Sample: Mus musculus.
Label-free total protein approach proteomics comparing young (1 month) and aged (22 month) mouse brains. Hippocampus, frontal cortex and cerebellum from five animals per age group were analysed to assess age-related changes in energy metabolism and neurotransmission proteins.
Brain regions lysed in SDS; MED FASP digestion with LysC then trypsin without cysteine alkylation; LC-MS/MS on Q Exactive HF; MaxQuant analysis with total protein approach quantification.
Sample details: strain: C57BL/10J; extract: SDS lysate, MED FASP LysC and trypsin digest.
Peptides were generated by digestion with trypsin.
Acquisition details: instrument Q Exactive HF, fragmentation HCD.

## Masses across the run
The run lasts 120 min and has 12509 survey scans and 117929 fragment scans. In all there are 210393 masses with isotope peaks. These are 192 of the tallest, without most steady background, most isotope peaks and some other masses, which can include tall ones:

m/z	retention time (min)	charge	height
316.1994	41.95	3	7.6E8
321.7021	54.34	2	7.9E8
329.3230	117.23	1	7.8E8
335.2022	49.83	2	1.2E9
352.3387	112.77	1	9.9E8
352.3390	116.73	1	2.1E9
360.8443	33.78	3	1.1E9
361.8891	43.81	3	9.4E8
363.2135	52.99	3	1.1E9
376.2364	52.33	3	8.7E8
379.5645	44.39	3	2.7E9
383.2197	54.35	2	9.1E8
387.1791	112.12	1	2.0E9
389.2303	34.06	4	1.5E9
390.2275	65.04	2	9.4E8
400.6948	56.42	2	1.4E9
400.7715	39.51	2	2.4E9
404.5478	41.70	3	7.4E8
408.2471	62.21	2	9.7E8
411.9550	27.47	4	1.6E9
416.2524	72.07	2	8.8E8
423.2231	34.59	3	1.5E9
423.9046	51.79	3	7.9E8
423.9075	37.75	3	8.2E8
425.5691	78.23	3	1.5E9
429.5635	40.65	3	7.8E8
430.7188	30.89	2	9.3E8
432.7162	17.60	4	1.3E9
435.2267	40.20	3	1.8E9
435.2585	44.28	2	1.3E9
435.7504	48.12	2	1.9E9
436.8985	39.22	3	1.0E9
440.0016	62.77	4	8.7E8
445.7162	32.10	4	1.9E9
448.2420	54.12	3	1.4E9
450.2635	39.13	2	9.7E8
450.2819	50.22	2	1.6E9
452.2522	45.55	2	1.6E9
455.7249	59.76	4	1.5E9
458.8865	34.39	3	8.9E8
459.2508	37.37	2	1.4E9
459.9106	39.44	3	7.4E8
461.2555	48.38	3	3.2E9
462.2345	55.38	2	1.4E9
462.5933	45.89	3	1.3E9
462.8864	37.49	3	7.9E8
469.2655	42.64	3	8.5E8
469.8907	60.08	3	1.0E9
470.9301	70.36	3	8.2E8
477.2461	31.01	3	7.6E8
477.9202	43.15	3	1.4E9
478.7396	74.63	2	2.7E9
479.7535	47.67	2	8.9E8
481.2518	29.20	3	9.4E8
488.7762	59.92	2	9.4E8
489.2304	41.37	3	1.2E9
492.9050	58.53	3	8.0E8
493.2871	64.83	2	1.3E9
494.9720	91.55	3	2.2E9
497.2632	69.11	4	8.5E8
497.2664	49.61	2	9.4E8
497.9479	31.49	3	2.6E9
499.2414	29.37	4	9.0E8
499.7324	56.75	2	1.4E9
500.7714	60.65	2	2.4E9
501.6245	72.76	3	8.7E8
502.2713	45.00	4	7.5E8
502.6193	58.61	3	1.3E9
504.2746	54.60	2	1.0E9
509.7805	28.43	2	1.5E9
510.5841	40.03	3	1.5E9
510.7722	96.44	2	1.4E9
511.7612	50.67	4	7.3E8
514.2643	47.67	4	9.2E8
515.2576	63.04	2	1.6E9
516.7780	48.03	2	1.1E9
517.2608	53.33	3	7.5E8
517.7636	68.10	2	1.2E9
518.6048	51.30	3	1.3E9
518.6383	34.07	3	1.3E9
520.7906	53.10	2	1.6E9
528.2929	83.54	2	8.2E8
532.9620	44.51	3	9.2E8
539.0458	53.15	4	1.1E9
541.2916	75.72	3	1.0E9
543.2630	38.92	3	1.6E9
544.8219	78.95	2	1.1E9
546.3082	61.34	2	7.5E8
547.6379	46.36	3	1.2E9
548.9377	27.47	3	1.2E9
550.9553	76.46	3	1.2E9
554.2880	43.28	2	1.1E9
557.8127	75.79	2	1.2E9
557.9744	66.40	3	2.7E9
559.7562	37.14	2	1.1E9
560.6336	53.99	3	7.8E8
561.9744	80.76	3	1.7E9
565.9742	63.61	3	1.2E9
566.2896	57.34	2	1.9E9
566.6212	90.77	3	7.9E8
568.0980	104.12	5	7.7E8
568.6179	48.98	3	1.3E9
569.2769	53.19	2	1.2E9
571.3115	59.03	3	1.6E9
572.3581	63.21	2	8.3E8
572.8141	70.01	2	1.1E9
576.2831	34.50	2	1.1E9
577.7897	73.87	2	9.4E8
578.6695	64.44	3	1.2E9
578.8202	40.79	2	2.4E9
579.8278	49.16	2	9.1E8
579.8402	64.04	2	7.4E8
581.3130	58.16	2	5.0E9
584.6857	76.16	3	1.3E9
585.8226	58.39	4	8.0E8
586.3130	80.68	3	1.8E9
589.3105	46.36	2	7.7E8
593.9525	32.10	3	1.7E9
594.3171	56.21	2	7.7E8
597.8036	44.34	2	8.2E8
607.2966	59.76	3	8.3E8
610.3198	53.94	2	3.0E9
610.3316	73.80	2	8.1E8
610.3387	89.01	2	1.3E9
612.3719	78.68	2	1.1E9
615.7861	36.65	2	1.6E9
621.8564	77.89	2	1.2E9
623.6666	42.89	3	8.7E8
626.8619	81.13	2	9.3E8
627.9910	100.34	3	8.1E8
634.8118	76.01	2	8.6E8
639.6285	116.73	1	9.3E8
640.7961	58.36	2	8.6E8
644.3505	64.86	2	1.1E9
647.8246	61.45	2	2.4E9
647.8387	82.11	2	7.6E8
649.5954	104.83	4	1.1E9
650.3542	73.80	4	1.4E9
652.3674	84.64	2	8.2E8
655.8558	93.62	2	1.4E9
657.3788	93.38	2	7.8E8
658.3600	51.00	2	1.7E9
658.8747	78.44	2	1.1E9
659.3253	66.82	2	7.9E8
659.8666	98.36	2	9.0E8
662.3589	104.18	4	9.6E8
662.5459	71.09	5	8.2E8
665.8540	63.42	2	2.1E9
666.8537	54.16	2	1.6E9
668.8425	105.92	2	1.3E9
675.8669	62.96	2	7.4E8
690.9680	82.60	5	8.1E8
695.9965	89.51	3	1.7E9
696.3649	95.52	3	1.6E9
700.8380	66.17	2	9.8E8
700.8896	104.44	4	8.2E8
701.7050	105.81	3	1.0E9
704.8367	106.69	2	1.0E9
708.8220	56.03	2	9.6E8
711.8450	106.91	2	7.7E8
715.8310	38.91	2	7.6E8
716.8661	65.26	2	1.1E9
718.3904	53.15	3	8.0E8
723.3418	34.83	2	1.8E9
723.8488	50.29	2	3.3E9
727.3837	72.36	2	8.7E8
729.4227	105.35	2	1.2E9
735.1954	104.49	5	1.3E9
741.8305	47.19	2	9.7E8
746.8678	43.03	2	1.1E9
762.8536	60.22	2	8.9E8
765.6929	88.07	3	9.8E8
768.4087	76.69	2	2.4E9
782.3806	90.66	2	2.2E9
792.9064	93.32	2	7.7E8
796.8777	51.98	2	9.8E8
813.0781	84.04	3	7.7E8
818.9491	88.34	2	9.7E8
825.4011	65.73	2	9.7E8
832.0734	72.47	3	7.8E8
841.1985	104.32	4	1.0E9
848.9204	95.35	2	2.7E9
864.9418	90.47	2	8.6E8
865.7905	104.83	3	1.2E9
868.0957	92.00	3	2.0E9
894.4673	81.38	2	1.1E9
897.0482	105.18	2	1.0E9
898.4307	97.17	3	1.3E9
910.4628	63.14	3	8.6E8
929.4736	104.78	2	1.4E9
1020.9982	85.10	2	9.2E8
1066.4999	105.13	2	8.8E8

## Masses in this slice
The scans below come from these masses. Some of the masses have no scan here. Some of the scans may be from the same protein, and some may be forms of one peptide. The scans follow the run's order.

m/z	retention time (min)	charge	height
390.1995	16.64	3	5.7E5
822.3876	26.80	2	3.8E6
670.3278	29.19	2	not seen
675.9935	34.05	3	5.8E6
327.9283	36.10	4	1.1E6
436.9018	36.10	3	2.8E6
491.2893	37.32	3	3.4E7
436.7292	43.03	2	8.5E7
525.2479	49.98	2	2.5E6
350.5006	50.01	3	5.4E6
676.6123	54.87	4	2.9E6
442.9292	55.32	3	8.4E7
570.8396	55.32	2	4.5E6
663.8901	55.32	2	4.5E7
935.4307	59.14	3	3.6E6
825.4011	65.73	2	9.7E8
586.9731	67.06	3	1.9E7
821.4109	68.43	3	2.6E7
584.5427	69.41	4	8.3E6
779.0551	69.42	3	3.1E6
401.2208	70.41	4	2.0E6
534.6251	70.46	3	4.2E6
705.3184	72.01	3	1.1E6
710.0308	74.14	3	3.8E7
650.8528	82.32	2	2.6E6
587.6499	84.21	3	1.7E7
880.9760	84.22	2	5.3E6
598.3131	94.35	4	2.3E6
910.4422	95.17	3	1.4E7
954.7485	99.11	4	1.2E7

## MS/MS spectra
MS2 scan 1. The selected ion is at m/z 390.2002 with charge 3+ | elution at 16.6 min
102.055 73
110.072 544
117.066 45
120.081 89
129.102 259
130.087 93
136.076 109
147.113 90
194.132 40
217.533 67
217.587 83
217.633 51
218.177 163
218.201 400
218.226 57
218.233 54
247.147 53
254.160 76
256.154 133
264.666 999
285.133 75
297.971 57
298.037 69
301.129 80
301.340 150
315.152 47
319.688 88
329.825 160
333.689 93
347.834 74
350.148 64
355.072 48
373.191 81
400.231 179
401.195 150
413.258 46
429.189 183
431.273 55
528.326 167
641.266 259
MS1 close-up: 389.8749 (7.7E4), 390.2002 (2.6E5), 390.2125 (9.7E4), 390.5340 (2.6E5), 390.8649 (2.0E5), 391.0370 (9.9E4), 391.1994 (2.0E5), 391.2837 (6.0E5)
Ions assigned:
| m/z | ion |
|---|---|
| 147.11 | y(1) +K |
| 431.27 | y(3) +RQ |
| 528.33 | y(4) +P |
| 264.67 | y(4)^2+ |
| 429.19 | b(4) |
| 641.27 | b(6) +PD |
| 129.10 | y(1)-18 |
| 130.09 | y(1)-17 |
| 256.15 | y(4)-17^2+ |
| 117.07 | a(2) |
| 401.20 | a(4) |
| 254.16 | PR internal |
| 285.13 | FH internal |
| 350.15 | HPD internal |
| 110.07 | imm H |
| 120.08 | imm F |
Putative peptide: SGFHPDPRQK
Posterior probability: 90%
From: Putative lipid scramblase CLPTM1 (Clptm1, Q8VBZ3)

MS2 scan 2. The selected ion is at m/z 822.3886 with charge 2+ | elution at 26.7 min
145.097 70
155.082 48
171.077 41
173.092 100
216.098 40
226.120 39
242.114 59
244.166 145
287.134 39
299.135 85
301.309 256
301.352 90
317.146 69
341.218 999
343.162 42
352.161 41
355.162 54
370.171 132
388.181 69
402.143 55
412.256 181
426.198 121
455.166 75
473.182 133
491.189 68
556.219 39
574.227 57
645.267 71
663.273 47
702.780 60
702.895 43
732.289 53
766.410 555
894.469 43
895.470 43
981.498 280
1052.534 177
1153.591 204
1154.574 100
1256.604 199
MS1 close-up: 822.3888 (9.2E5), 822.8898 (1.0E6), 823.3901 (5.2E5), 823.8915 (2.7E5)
Ions assigned:
| m/z | ion |
|---|---|
| 244.17 | y(2) +PK |
| 341.22 | y(3) +P |
| 412.26 | y(4) +A |
| 766.41 | y(7) +PQE |
| 894.47 | y(8) +Q |
| 981.50 | y(9) +S |
| 1052.53 | y(10) +A |
| 1153.59 | y(11) +T |
| 1256.60 | y(12) +C |
| 173.09 | b(2) +AT |
| 317.15 | b(4) +SG |
| 388.18 | b(5) +A |
| 491.19 | b(6) +C |
| 663.27 | b(8) +TA |
| 155.08 | b(2)-18 |
| 242.11 | b(3)-18 |
| 299.14 | b(4)-18 |
| 370.17 | b(5)-18 |
| 473.18 | b(6)-18 |
| 574.23 | b(7)-18 |
| 645.27 | b(8)-18 |
| 732.29 | b(9)-18 |
| 145.10 | a(2) |
| 216.10 | SQ internal |
| 226.12 | QP internal |
| 287.13 | ASQ internal |
| 355.16 | PQE internal |
| 426.20 | PQEA internal |
| 895.47 | y(8) isotope |
Putative peptide: ATSGACTASQPQEAPPK
Posterior probability: 99%
From: Putative lipid scramblase CLPTM1 (Clptm1, Q8VBZ3)

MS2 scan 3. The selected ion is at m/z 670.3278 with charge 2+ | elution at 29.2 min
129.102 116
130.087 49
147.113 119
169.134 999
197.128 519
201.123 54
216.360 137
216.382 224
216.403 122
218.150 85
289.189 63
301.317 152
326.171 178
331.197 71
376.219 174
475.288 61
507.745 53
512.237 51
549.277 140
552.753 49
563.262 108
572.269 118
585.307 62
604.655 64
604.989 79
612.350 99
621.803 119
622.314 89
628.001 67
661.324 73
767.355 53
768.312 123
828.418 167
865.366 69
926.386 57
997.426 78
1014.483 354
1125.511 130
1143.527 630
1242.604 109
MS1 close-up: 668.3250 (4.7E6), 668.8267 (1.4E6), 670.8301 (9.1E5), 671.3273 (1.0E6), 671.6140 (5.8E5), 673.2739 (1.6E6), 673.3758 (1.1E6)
Ions assigned:
| m/z | ion |
|---|---|
| 147.11 | y(1) +K |
| 218.15 | y(2) +A |
| 289.19 | y(3) +A |
| 376.22 | y(4) +S |
| 475.29 | y(5) +V |
| 612.35 | y(6) +H |
| 828.42 | y(8) +SE |
| 1014.48 | y(10) +GE |
| 507.75 | y(10)^2+ |
| 1143.53 | y(11) +E |
| 572.27 | y(11)^2+ |
| 1242.60 | y(12) +V |
| 621.80 | y(12)^2+ |
| 197.13 | b(2) +PV |
| 326.17 | b(3) +E |
| 512.24 | b(5) +GE |
| 865.37 | b(8) +SEH |
| 129.10 | y(1)-18 |
| 130.09 | y(1)-17 |
| 201.12 | y(2)-17 |
| 1125.51 | y(11)-18 |
| 563.26 | y(11)-18^2+ |
| 552.75 | b(11)-18^2+ |
| 169.13 | a(2) |
| 661.32 | p-18^2+ |
Putative peptide: PVEGESEHVSAAK
Posterior probability: 99%
From: General vesicular transport factor p115 (Uso1, Q9Z1Z0)

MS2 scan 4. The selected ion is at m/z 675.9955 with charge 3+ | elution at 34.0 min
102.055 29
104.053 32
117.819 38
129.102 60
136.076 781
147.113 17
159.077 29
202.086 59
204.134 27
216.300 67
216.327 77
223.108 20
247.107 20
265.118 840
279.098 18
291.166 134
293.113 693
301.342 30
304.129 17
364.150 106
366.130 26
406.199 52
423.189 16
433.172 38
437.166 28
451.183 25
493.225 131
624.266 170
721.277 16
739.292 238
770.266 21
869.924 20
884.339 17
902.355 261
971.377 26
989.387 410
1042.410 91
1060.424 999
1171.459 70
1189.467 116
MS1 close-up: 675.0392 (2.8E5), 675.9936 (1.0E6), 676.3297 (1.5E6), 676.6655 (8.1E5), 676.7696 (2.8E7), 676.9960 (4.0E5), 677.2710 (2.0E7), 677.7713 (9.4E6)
Ions assigned:
| m/z | ion |
|---|---|
| 147.11 | y(1) +K |
| 869.92 | y(17)^2+ |
| 129.10 | a(2) |
| 102.06 | imm E |
| 104.05 | imm M |
Putative peptide: GVMGGQSAGPQHTEAETIQK
Posterior probability: 60%
From: General vesicular transport factor p115 (Uso1, Q9Z1Z0), if the peptide is right
Further peaks fit a co-eluting peptide: YEASYDMSDSGK (2+), giving y(2) 204.13, y(3) 291.17, b(2) 293.11, b(3) 364.15, b(4) 451.18, y(5) 493.23, y(6) 624.27, y(7) 739.29, y(8) 902.36, y(9) 989.39, y(10) 1060.42, y(11) 1189.47

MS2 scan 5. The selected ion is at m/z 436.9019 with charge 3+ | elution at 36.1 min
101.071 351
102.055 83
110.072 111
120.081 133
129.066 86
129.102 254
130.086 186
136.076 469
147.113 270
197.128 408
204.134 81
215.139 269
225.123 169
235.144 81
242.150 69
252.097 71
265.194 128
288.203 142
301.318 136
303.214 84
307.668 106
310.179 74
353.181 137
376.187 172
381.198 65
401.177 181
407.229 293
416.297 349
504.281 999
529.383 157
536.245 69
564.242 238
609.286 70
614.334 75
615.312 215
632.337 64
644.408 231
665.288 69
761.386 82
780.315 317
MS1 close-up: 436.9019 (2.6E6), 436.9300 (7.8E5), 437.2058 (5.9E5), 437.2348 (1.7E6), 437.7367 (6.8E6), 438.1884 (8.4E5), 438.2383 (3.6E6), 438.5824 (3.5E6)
Ions assigned:
| m/z | ion |
|---|---|
| 147.11 | y(1) +K |
| 303.21 | y(2) +R |
| 416.30 | y(3) +I |
| 529.38 | y(4) +I |
| 265.19 | y(4)^2+ |
| 644.41 | y(5) +D |
| 401.18 | b(3) +DRE |
| 564.24 | b(4) +Y |
| 665.29 | b(5) +T |
| 780.32 | b(6) +D |
| 129.10 | y(1)-18 |
| 130.09 | y(1)-17 |
| 536.25 | a(4) |
| 102.06 | imm E |
| 136.08 | imm Y |
Putative peptide: DREYTDIIRK
Posterior probability: 99%
From: Ubiquitin-conjugating enzyme E2 R1 (Cdc34, Q8CFI2)

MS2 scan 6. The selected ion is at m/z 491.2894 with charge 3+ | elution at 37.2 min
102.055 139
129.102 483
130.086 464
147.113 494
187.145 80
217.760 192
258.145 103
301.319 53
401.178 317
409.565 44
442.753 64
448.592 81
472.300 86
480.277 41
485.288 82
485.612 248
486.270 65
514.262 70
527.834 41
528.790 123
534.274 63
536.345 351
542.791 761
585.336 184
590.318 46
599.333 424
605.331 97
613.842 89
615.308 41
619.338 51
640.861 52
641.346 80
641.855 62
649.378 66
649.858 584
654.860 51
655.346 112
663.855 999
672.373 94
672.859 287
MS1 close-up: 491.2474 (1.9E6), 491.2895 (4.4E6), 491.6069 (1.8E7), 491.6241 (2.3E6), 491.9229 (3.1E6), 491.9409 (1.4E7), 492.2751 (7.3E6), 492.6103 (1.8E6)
Ions assigned: none
Putative peptide: unidentified

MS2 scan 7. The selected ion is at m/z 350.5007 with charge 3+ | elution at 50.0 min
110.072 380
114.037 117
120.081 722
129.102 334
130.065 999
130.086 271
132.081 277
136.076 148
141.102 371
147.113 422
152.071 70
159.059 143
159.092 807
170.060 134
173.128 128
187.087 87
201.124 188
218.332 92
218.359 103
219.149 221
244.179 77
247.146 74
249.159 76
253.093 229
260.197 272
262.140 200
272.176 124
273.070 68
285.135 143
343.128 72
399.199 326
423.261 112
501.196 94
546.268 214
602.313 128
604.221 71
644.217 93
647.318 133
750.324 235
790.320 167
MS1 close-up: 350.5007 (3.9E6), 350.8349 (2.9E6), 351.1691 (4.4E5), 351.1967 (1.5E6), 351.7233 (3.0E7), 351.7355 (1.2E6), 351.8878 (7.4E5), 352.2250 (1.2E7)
Ions assigned:
| m/z | ion |
|---|---|
| 147.11 | y(1) +K |
| 262.14 | y(2) +D |
| 399.20 | y(3) +H |
| 546.27 | y(4) +F |
| 647.32 | y(5) +T |
| 750.32 | y(6) +C |
| 129.10 | y(1)-18 |
| 130.09 | y(1)-17 |
| 272.18 | a(2) |
| 253.09 | HD internal |
| 285.14 | FH internal |
| 110.07 | imm H |
| 120.08 | imm F |
| 159.09 | imm W |
Putative peptide: LWCTFHDK
Posterior probability: 99%
From: Aldo-keto reductase family 1 member B1 (Akr1b1, P45376)

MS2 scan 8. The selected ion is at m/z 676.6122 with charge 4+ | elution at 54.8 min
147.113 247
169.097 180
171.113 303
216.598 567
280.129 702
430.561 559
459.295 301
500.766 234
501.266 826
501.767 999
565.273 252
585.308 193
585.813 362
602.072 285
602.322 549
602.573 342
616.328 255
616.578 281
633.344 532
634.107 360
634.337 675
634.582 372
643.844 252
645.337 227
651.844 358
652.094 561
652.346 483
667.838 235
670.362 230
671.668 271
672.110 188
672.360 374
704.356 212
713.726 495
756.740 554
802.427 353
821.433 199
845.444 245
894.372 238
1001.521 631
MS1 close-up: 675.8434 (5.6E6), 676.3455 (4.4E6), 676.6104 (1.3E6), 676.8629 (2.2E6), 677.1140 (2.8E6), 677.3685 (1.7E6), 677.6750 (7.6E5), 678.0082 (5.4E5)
Ions assigned: none
Putative peptide: unassigned

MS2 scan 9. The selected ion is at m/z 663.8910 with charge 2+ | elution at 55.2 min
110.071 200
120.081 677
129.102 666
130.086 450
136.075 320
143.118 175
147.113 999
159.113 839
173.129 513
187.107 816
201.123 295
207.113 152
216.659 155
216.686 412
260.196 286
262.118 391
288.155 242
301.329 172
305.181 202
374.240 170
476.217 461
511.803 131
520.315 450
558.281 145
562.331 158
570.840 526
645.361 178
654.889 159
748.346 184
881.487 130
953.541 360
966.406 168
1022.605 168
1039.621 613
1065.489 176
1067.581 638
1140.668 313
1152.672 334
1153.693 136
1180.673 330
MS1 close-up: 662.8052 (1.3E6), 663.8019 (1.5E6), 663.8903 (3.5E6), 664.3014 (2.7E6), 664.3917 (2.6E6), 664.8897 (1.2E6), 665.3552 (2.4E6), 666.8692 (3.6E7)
Ions assigned:
| m/z | ion |
|---|---|
| 147.11 | y(1) +K |
| 260.20 | y(2) +L |
| 374.24 | y(3) +N |
| 1039.62 | y(9) |
| 520.32 | y(9)^2+ |
| 1140.67 | y(10) +T |
| 570.84 | y(10)^2+ |
| 187.11 | b(2) +SV |
| 288.16 | b(3) +T |
| 953.54 | b(9) |
| 1067.58 | b(10) +N |
| 1180.67 | b(11) +L |
| 129.10 | y(1)-18 |
| 130.09 | y(1)-17 |
| 1022.61 | y(9)-17 |
| 511.80 | y(9)-17^2+ |
| 562.33 | y(10)-17^2+ |
| 159.11 | a(2) |
| 1152.67 | a(11) |
| 654.89 | p-18^2+ |
| 173.13 | VT-28 internal |
| 201.12 | VT internal |
Putative peptide: SVTPVRIAENLK
Posterior probability: 90%
From: Aldo-keto reductase family 1 member B1 (Akr1b1, P45376)

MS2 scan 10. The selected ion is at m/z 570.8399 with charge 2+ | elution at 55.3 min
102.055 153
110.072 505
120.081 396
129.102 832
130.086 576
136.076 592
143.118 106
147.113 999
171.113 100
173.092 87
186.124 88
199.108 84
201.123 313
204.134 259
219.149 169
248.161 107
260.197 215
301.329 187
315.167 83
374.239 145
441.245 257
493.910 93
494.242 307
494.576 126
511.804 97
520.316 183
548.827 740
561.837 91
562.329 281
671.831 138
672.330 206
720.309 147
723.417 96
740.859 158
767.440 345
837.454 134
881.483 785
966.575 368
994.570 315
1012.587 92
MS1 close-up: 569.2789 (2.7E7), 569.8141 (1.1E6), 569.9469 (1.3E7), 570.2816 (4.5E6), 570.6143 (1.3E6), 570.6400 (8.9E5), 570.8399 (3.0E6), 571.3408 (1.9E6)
Relative to scan 9, this peptide measures about 186.10 Da lighter. The two peak together, so the shorter may have broken off the longer in the ion source. The peaks in common include that scan's y(1), y(2), y(3) and y(9)^2+. Moved by the same mass: scan 9's b(9) to 767.44 (b(7) here), b(10) to 881.48 (b(8) here), b(11) to 994.57 (b(9) here).
Ions assigned:
| m/z | ion |
|---|---|
| 147.11 | y(1) +K |
| 260.20 | y(2) +L |
| 374.24 | y(3) +N |
| 520.32 | y(9)^2+ |
| 199.11 | b(2) +TP |
| 767.44 | b(7) |
| 881.48 | b(8) +N |
| 441.25 | b(8)^2+ |
| 994.57 | b(9) +L |
| 129.10 | y(1)-18 |
| 130.09 | y(1)-17 |
| 511.80 | y(9)-17^2+ |
| 171.11 | a(2) |
| 966.58 | a(9) |
| 561.84 | p-18^2+ |
| 562.33 | p-17^2+ |
| 102.06 | imm E |
Putative peptide: TPVRIAENLK
Posterior probability: 99%
From: Aldo-keto reductase family 1 member B1 (Akr1b1, P45376)

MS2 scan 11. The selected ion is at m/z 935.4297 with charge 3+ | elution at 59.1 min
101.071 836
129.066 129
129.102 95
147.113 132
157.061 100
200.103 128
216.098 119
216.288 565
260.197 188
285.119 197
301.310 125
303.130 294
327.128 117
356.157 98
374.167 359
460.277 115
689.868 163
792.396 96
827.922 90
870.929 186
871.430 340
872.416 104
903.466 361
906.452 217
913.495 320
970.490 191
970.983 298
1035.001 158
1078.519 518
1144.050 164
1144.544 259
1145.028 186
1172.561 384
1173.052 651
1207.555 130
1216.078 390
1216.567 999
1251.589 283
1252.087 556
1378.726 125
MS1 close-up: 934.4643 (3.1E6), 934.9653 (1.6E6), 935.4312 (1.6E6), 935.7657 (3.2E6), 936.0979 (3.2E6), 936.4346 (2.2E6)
Ions assigned:
| m/z | ion |
|---|---|
| 147.11 | y(1) +K |
| 260.20 | y(2) +L |
| 460.28 | y(4) +AE |
| 913.50 | y(8) |
| 1378.73 | y(12) |
| 689.87 | y(12)^2+ |
| 870.93 | y(16)^2+ |
| 906.45 | y(17)^2+ +A |
| 970.49 | y(18)^2+ +Q |
| 1035.00 | y(19)^2+ +E |
| 1078.52 | y(20)^2+ +S |
| 1144.05 | y(21)^2+ +M |
| 1172.56 | y(22)^2+ +G |
| 1216.08 | y(23)^2+ +S |
| 1251.59 | y(24)^2+ +A |
| 303.13 | b(3) +SSQ |
| 374.17 | b(4) +A |
| 129.10 | y(1)-18 |
| 1207.56 | y(23)-17^2+ |
| 157.06 | b(2)-18 |
| 285.12 | b(3)-18 |
| 356.16 | b(4)-18 |
| 200.10 | QA internal |
| 216.10 | SQ internal |
| 101.07 | imm Q |
| 871.43 | y(16)^2+ isotope |
| 970.98 | y(18)^2+ isotope |
| 1144.54 | y(21)^2+ isotope |
| 1252.09 | y(24)^2+ isotope |
Putative peptide: SSQASGMSEQASATCPPRDPEQVAELK
Posterior probability: 99%
From: General vesicular transport factor p115 (Uso1, Q9Z1Z0)

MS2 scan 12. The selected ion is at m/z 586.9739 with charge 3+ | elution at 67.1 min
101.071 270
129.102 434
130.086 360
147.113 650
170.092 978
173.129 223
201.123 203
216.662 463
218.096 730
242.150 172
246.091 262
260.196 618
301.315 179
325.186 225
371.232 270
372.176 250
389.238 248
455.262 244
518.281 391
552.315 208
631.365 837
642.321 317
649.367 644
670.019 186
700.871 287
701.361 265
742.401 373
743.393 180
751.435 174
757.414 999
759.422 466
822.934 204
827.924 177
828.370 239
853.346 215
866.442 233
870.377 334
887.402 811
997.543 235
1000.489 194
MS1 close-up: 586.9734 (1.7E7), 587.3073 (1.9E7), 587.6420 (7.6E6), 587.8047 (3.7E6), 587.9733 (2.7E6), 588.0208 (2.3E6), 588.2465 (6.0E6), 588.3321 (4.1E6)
Ions assigned:
| m/z | ion |
|---|---|
| 147.11 | y(1) +K |
| 260.20 | y(2) +L |
| 389.24 | y(3) +E |
| 518.28 | y(4) +E |
| 631.37 | y(5) +L |
| 759.42 | y(6) +Q |
| 700.87 | y(11)^2+ |
| 757.41 | y(12)^2+ +I |
| 822.93 | y(13)^2+ +M |
| 246.09 | b(2) +NM |
| 887.40 | b(7) |
| 1000.49 | b(8) +L |
| 129.10 | y(1)-18 |
| 130.09 | y(1)-17 |
| 371.23 | y(3)-18 |
| 742.40 | y(6)-17 |
| 870.38 | b(7)-17 |
| 218.10 | a(2) |
| 242.15 | LQ internal |
| 372.18 | LEE internal |
| 101.07 | imm Q |
Putative peptide: NMIREQDLQLEELK
Posterior probability: 99%
From: General vesicular transport factor p115 (Uso1, Q9Z1Z0)

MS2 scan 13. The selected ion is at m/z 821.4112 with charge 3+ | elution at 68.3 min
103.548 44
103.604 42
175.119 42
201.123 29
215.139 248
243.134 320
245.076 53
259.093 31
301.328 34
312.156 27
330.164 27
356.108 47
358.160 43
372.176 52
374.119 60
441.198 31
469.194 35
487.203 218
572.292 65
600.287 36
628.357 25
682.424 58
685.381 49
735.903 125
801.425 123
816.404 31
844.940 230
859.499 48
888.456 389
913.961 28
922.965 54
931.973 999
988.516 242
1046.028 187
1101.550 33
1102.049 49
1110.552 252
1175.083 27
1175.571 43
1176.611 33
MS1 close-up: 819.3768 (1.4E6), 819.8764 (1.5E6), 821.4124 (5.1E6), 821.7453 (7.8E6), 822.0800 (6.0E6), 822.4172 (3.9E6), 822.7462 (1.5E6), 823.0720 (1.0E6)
Ions assigned:
| m/z | ion |
|---|---|
| 175.12 | y(1) +R |
| 682.42 | y(6) |
| 628.36 | y(12)^2+ |
| 685.38 | y(13)^2+ +N |
| 735.90 | y(14)^2+ +T |
| 801.43 | y(15)^2+ +M |
| 844.94 | y(16)^2+ +S |
| 888.46 | y(17)^2+ +S |
| 931.97 | y(18)^2+ +S |
| 988.52 | y(19)^2+ +I |
| 1046.03 | y(20)^2+ +D |
| 1110.55 | y(21)^2+ +E |
| 243.13 | b(2) +LE |
| 372.18 | b(3) +E |
| 487.20 | b(4) +D |
| 600.29 | b(5) +I |
| 922.97 | y(18)-18^2+ |
| 1101.55 | y(21)-18^2+ |
| 469.19 | b(4)-18 |
| 215.14 | a(2) |
| 572.29 | a(5) |
| 201.12 | IS internal |
| 245.08 | ED internal |
| 259.09 | EE internal |
| 356.11 | EED-18 internal |
| 358.16 | EDI internal |
| 374.12 | EED internal |
| 1102.05 | y(21)-18^2+ isotope |
Putative peptide: LEEDISSSMTNSTAASRPPVTLR
Posterior probability: 99%
From: Poly(rC)-binding protein 2 (Pcbp2, Q61990)

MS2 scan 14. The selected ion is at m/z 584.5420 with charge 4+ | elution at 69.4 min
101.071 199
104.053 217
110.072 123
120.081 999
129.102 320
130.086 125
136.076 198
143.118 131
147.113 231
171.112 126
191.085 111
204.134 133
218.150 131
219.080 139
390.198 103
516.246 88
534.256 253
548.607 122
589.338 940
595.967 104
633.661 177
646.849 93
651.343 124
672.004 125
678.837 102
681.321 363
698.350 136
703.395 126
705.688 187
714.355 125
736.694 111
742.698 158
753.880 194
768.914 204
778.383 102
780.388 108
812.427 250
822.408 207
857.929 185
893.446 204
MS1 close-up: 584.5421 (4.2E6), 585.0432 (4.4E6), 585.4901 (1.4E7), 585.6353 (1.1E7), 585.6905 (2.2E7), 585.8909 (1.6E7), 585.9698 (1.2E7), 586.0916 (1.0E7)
Ions assigned:
| m/z | ion |
|---|---|
| 147.11 | y(1) +K |
| 390.20 | y(3) +NE |
| 681.32 | y(5) +YQ |
| 780.39 | y(6) +V |
| 171.11 | b(2) +VA |
| 678.84 | b(12)^2+ |
| 714.36 | b(13)^2+ +A |
| 778.38 | b(14)^2+ +Q |
| 129.10 | y(1)-18 |
| 130.09 | y(1)-17 |
| 143.12 | a(2) |
| 101.07 | imm Q |
| 110.07 | imm H |
| 136.08 | imm Y |
Putative peptide: VAIDLGYRHIDCAQVYQNEK
Posterior probability: 90%
From: Aldo-keto reductase family 1 member B1 (Akr1b1, P45376)

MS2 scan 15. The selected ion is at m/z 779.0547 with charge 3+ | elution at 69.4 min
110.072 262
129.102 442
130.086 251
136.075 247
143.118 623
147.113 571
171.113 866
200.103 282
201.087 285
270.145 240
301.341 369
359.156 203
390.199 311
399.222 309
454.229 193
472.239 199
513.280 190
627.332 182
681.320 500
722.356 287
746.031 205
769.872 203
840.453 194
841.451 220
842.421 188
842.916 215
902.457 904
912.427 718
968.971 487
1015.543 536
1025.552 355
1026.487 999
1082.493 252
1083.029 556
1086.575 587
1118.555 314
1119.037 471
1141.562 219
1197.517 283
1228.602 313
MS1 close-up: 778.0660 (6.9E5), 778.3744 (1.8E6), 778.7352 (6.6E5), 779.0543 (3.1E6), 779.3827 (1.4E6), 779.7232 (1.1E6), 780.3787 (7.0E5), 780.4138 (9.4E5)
Same neutral mass as scan 14, at another charge and at about the same time. Shared peaks include scan 14's b(2), y(1), y(3) and y(5).
Ions assigned:
| m/z | ion |
|---|---|
| 147.11 | y(1) +K |
| 390.20 | y(3) +NE |
| 681.32 | y(5) +YQ |
| 1082.49 | y(9) |
| 1197.52 | y(10) +D |
| 912.43 | y(15)^2+ |
| 968.97 | y(16)^2+ +L |
| 1026.49 | y(17)^2+ +D |
| 1083.03 | y(18)^2+ +I |
| 722.36 | y(18)^3+ |
| 746.03 | y(19)^3+ +A |
| 171.11 | b(2) +VA |
| 399.22 | b(4) +ID |
| 1025.55 | b(9) |
| 513.28 | b(9)^2+ |
| 627.33 | b(11)^2+ +ID |
| 129.10 | y(1)-18 |
| 130.09 | y(1)-17 |
| 769.87 | b(14)-17^2+ |
| 143.12 | a(2) |
| 200.10 | AQ internal |
| 110.07 | imm H |
| 136.08 | imm Y |
Putative peptide: VAIDLGYRHIDCAQVYQNEK
Posterior probability: 99%
From: Aldo-keto reductase family 1 member B1 (Akr1b1, P45376)
Further peaks fit a co-eluting peptide: ASAELALGENNEVLK (2+), giving b(4) 359.16, b(5) 472.24, b(9) 842.42, y(8) 902.46, y(9) 1015.54, y(10) 1086.58

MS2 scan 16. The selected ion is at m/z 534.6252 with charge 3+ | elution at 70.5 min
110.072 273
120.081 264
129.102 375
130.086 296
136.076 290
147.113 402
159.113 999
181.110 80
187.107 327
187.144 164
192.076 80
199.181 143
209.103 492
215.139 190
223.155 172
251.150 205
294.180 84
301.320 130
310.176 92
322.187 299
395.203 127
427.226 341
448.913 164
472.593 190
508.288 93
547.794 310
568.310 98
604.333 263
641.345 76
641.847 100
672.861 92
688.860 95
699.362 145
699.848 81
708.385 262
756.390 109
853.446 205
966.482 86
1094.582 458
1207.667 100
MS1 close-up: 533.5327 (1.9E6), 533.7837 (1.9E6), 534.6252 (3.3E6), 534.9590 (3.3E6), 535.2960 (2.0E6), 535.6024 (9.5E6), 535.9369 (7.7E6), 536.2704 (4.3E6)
Ions assigned:
| m/z | ion |
|---|---|
| 147.11 | y(1) +K |
| 310.18 | y(2) +Y |
| 1094.58 | y(8) |
| 547.79 | y(8)^2+ |
| 1207.67 | y(9) +L |
| 604.33 | y(9)^2+ |
| 672.86 | y(10)^2+ +H |
| 448.91 | y(10)^3+ |
| 708.39 | y(11)^2+ +A |
| 472.59 | y(11)^3+ |
| 187.11 | b(2) +SV |
| 395.20 | b(4) +AH |
| 508.29 | b(5) +L |
| 129.10 | y(1)-18 |
| 130.09 | y(1)-17 |
| 159.11 | a(2) |
| 181.11 | AH-28 internal |
| 187.14 | LT-28 internal |
| 209.10 | AH internal |
| 215.14 | LT internal |
| 223.16 | HL-28 internal |
| 251.15 | HL internal |
| 322.19 | AHL internal |
| 110.07 | imm H |
| 136.08 | imm Y |
Putative peptide: SVAHLPWRMLTYK
Posterior probability: 99%
From: Putative lipid scramblase CLPTM1 (Clptm1, Q8VBZ3)

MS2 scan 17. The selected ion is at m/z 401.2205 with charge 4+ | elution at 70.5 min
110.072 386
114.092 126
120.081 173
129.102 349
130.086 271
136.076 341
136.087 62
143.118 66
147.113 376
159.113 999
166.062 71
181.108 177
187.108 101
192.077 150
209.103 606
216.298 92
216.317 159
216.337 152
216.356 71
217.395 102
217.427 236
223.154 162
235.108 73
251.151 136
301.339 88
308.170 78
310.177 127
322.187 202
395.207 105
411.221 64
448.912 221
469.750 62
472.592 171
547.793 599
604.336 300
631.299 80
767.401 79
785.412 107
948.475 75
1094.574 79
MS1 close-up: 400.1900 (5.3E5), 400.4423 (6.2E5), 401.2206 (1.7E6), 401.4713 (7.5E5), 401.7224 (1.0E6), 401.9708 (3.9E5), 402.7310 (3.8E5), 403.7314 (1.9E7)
The same neutral mass as scan 16, in a different charge state and at about the same time. Recurring here: scan 16's b(4), y(1), y(2), y(8), y(8)^2+, y(9)^2+, y(10)^3+ and y(11)^3+.
Ions assigned:
| m/z | ion |
|---|---|
| 147.11 | y(1) +K |
| 310.18 | y(2) +Y |
| 411.22 | y(3) +T |
| 1094.57 | y(8) |
| 547.79 | y(8)^2+ |
| 604.34 | y(9)^2+ +L |
| 448.91 | y(10)^3+ +H |
| 472.59 | y(11)^3+ +A |
| 187.11 | b(2) +SV |
| 395.21 | b(4) +AH |
| 129.10 | y(1)-18 |
| 130.09 | y(1)-17 |
| 159.11 | a(2) |
| 181.11 | AH-28 internal |
| 209.10 | AH internal |
| 223.15 | HL-28 internal |
| 251.15 | HL internal |
| 308.17 | VAH internal |
| 322.19 | AHL internal |
| 785.41 | PWRMLT internal |
| 110.07 | imm H |
| 136.08 | imm Y |
Putative peptide: SVAHLPWRMLTYK
Posterior probability: 99%
From: Putative lipid scramblase CLPTM1 (Clptm1, Q8VBZ3)

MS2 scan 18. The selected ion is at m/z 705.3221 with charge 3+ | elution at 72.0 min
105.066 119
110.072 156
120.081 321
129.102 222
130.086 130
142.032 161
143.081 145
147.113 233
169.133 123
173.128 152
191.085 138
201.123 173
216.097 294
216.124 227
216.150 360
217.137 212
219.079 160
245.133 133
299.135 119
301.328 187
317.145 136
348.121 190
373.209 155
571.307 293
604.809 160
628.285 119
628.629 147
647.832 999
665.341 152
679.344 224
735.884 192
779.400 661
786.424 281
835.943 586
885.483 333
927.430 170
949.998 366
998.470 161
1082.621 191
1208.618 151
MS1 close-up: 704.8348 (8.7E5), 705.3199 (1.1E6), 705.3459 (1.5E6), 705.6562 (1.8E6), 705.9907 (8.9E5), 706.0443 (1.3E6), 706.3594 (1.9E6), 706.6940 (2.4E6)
Ions assigned:
| m/z | ion |
|---|---|
| 147.11 | y(1) +K |
| 665.34 | y(6) |
| 927.43 | y(8) +FD |
| 998.47 | y(9) +A |
| 1208.62 | y(11) +PI |
| 604.81 | y(11)^2+ |
| 129.10 | y(1)-18 |
| 130.09 | y(1)-17 |
| 120.08 | imm F |
Putative peptide: SSGPGDFEEPIAFDGSRMSK
Posterior probability: 90%
From: Interleukin-1 receptor accessory protein-like 1 (Il1rapl1, P59823)

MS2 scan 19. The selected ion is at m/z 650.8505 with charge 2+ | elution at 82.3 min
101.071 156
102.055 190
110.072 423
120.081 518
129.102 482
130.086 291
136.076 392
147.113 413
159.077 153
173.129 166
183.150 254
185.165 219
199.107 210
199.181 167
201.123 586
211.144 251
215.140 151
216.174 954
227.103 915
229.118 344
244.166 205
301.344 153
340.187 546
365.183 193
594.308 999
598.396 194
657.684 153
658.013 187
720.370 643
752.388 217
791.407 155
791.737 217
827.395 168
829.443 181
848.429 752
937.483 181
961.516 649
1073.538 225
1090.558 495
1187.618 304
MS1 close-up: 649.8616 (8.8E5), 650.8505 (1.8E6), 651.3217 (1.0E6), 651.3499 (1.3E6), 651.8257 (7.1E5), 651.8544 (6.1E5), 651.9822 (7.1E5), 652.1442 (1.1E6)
Ions assigned:
| m/z | ion |
|---|---|
| 720.37 | y(6) |
| 848.43 | y(7) +Q |
| 961.52 | y(8) +I |
| 1090.56 | y(9) +E |
| 1187.62 | y(10) +P |
| 594.31 | y(10)^2+ |
| 211.14 | b(2) +IP |
| 340.19 | b(3) +E |
| 1073.54 | y(9)-17 |
| 183.15 | a(2) |
| 101.07 | imm Q |
| 102.06 | imm E |
Putative peptide: IPEIQATMREL
Posterior probability: 99%
From: Charged multivesicular body protein 3 (Chmp3, Q9CQ10)

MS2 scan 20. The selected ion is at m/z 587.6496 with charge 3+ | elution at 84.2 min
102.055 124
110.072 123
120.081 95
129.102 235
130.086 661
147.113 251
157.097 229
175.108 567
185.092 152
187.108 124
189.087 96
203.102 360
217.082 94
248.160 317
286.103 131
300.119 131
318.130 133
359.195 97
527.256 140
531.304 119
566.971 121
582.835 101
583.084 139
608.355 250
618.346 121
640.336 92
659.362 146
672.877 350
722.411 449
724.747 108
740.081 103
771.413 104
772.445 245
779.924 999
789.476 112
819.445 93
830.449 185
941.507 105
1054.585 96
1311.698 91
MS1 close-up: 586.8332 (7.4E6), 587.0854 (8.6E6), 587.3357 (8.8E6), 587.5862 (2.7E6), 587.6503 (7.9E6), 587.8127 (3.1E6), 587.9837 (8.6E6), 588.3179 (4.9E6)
Ions assigned:
| m/z | ion |
|---|---|
| 147.11 | y(1) +K |
| 248.16 | y(2) +T |
| 618.35 | y(5) +LQE |
| 608.36 | y(11)^2+ |
| 672.88 | y(12)^2+ +E |
| 722.41 | y(13)^2+ +V |
| 779.92 | y(14)^2+ +D |
| 830.45 | y(15)^2+ +T |
| 203.10 | b(2) +TT |
| 318.13 | b(3) +D |
| 129.10 | y(1)-18 |
| 130.09 | y(1)-17 |
| 359.20 | y(3)-18 |
| 771.41 | y(14)-17^2+ |
| 185.09 | b(2)-18 |
| 300.12 | b(3)-18 |
| 175.11 | a(2) |
| 189.09 | TD-28 internal |
| 217.08 | TD internal |
| 102.06 | imm E |
Putative peptide: TTDVEGRLSALLQETK
Posterior probability: 99%
From: General vesicular transport factor p115 (Uso1, Q9Z1Z0)

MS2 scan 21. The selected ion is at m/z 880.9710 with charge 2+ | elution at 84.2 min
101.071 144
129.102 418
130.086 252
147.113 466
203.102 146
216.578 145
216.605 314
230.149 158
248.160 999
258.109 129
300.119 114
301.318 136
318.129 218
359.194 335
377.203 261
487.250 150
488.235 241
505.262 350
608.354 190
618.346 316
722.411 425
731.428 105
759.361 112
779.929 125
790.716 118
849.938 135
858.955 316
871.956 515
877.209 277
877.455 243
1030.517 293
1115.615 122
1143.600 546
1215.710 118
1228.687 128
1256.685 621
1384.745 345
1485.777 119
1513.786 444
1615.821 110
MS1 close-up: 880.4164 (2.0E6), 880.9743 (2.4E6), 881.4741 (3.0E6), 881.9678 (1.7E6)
The same neutral mass as scan 20, at another charge and at about the same time. The peaks in common include that scan's b(2), b(3), y(1), y(2), y(5), y(11)^2+, y(13)^2+ and y(14)^2+.
Ions assigned:
| m/z | ion |
|---|---|
| 147.11 | y(1) +K |
| 248.16 | y(2) +T |
| 377.20 | y(3) +E |
| 505.26 | y(4) +Q |
| 618.35 | y(5) +L |
| 731.43 | y(6) +L |
| 1215.71 | y(11) |
| 608.35 | y(11)^2+ |
| 722.41 | y(13)^2+ +VE |
| 779.93 | y(14)^2+ +D |
| 203.10 | b(2) +TT |
| 318.13 | b(3) +D |
| 759.36 | b(7) |
| 1030.52 | b(10) +LSA |
| 1143.60 | b(11) +L |
| 1256.69 | b(12) +L |
| 1384.75 | b(13) +Q |
| 1513.79 | b(14) +E |
| 129.10 | y(1)-18 |
| 130.09 | y(1)-17 |
| 230.15 | y(2)-18 |
| 359.19 | y(3)-18 |
| 487.25 | y(4)-18 |
| 488.24 | y(4)-17 |
| 300.12 | b(3)-18 |
| 1228.69 | a(12) |
| 258.11 | QE internal |
| 101.07 | imm Q |
Putative peptide: TTDVEGRLSALLQETK
Posterior probability: 99%
From: General vesicular transport factor p115 (Uso1, Q9Z1Z0)

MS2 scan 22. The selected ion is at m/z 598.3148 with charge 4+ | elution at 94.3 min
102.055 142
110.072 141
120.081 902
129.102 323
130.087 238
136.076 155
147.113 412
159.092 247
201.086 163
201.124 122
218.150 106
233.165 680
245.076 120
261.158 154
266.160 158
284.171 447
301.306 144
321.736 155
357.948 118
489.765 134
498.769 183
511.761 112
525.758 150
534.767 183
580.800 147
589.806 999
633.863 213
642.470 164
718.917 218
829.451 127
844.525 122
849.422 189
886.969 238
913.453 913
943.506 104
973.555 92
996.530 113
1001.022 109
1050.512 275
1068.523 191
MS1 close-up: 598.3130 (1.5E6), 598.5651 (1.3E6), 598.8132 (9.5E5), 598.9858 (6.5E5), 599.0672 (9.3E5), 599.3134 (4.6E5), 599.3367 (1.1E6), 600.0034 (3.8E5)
Ions assigned:
| m/z | ion |
|---|---|
| 147.11 | y(1) +K |
| 642.47 | y(5) |
| 321.74 | y(5)^2+ |
| 844.53 | y(7) +SD |
| 973.56 | y(8) +E |
| 829.45 | y(13)^2+ |
| 886.97 | y(14)^2+ +D |
| 943.51 | y(15)^2+ +L |
| 1001.02 | y(16)^2+ +D |
| 261.16 | b(2) +FI |
| 129.10 | y(1)-18 |
| 130.09 | y(1)-17 |
| 233.17 | a(2) |
| 102.06 | imm E |
| 120.08 | imm F |
| 159.09 | imm W |
Putative peptide: FIEDLDENRVWESDIRILK
Posterior probability: 99%
From: Interleukin-1 receptor accessory protein-like 1 (Il1rapl1, P59823)

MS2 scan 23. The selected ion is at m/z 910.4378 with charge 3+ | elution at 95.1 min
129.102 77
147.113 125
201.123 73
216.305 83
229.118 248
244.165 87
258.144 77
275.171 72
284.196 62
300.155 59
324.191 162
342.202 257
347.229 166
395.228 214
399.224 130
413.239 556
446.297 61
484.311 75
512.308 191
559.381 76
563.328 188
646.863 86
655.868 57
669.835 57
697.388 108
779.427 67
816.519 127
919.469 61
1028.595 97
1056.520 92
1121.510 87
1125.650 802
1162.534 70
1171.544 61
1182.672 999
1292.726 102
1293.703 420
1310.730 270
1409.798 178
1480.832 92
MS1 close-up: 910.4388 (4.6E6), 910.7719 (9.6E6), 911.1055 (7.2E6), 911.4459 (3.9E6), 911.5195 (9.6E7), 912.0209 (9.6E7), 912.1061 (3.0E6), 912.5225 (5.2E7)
Ions assigned:
| m/z | ion |
|---|---|
| 147.11 | y(1) +K |
| 275.17 | y(2) +Q |
| 919.47 | y(8) |
| 1056.52 | y(9) +H |
| 669.84 | y(12)^2+ +GPQ |
| 1171.54 | b(22)^2+ |
| 129.10 | y(1)-18 |
| 258.14 | y(2)-17 |
| 1162.53 | b(22)-18^2+ |
Putative peptide: [+42.0106]-MNFLRGVMGGQSAGPQHTEAETIQK
Posterior probability: 90%
From: General vesicular transport factor p115 (Uso1, Q9Z1Z0)

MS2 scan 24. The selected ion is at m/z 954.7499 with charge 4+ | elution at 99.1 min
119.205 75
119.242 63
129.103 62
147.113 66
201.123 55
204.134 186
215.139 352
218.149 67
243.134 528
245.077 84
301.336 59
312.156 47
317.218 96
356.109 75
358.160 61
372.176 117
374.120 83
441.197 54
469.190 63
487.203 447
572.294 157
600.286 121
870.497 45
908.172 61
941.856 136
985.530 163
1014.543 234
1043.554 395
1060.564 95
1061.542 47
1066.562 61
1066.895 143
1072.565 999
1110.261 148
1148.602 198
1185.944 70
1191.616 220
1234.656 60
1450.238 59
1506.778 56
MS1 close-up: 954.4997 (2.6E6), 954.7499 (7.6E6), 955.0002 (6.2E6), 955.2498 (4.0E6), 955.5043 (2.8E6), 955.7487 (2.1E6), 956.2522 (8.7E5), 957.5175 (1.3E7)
Ions assigned:
| m/z | ion |
|---|---|
| 147.11 | y(1) +K |
| 204.13 | y(2) +G |
| 317.22 | y(3) +I |
| 908.17 | y(27)^3+ |
| 941.86 | y(28)^3+ +T |
| 985.53 | y(29)^3+ +M |
| 1014.54 | y(30)^3+ +S |
| 1043.55 | y(31)^3+ +S |
| 1072.57 | y(32)^3+ +S |
| 1110.26 | y(33)^3+ +I |
| 1148.60 | y(34)^3+ +D |
| 1191.62 | y(35)^3+ +E |
| 243.13 | b(2) +LE |
| 372.18 | b(3) +E |
| 487.20 | b(4) +D |
| 600.29 | b(5) +I |
| 129.10 | y(1)-18 |
| 469.19 | b(4)-18 |
| 215.14 | a(2) |
| 572.29 | a(5) |
| 201.12 | IS internal |
| 245.08 | ED internal |
| 356.11 | EED-18 internal |
| 358.16 | EDI internal |
| 374.12 | EED internal |
Putative peptide: LEEDISSSMTNSTAASRPPVTLRLVVPASQCGSLIGK picked at isotope +1
Posterior probability: 85%
From: Poly(rC)-binding protein 2 (Pcbp2, Q61990)

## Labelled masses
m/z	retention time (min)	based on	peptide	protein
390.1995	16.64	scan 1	SGFHPDPRQK	Clptm1
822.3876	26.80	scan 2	ATSGACTASQPQEAPPK	Clptm1
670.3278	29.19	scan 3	PVEGESEHVSAAK	Uso1
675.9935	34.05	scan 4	GVMGGQSAGPQHTEAETIQK (uncertain)	Uso1, if the peptide is right
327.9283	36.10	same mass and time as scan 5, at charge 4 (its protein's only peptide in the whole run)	DREYTDIIRK	Cdc34 (rests on one peptide)
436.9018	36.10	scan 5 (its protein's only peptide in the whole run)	DREYTDIIRK	Cdc34 (rests on one peptide)
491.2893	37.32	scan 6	unassigned	-
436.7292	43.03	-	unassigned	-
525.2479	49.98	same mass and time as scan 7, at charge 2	LWCTFHDK	Akr1b1
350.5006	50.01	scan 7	LWCTFHDK	Akr1b1
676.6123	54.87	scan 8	unassigned	-
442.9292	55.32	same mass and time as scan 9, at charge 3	SVTPVRIAENLK	Akr1b1
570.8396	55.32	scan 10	TPVRIAENLK	Akr1b1
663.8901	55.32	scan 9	SVTPVRIAENLK	Akr1b1
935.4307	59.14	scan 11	SSQASGMSEQASATCPPRDPEQVAELK	Uso1
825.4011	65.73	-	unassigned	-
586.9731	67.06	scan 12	NMIREQDLQLEELK	Uso1
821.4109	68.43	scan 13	LEEDISSSMTNSTAASRPPVTLR	Pcbp2
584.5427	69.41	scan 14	VAIDLGYRHIDCAQVYQNEK	Akr1b1
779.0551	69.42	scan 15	VAIDLGYRHIDCAQVYQNEK	Akr1b1
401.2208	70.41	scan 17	SVAHLPWRMLTYK	Clptm1
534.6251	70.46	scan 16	SVAHLPWRMLTYK	Clptm1
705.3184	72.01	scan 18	SSGPGDFEEPIAFDGSRMSK	Il1rapl1
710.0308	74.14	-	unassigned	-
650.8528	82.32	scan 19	IPEIQATMREL	Chmp3
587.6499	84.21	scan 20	TTDVEGRLSALLQETK	Uso1
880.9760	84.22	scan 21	TTDVEGRLSALLQETK	Uso1
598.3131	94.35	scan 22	FIEDLDENRVWESDIRILK	Il1rapl1
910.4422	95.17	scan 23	[+42.0106]-MNFLRGVMGGQSAGPQHTEAETIQK	Uso1
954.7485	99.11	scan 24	LEEDISSSMTNSTAASRPPVTLRLVVPASQCGSLIGK picked at isotope +1	Pcbp2

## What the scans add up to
- Scans 1, 2, 16 and 17: 3 peptides of Putative lipid scramblase CLPTM1 (Clptm1, Q8VBZ3). These scans cover residues 173-182, 535-547 and 640-656 of its 664 residues.
- Scans 3, 11, 12, 20, 21 and 23: 5 peptides of General vesicular transport factor p115 (Uso1, Q9Z1Z0). These scans cover residues 1-25, 657-670, 765-791 and 830-858 of its 959 residues. Scan 4 may belong here too.
- Scans 7, 9, 10, 14 and 15: 4 peptides of Aldo-keto reductase family 1 member B1 (Akr1b1, P45376). These scans cover residues 34-53, 79-86 and 264-275 of its 316 residues.
- Scans 13 and 24: 2 peptides of Poly(rC)-binding protein 2 (Pcbp2, Q61990). These scans cover residues 79-115 of its 362 residues.
- Scans 18 and 22: 2 peptides of Interleukin-1 receptor accessory protein-like 1 (Il1rapl1, P59823). These scans cover residues 79-98 and 289-307 of its 695 residues.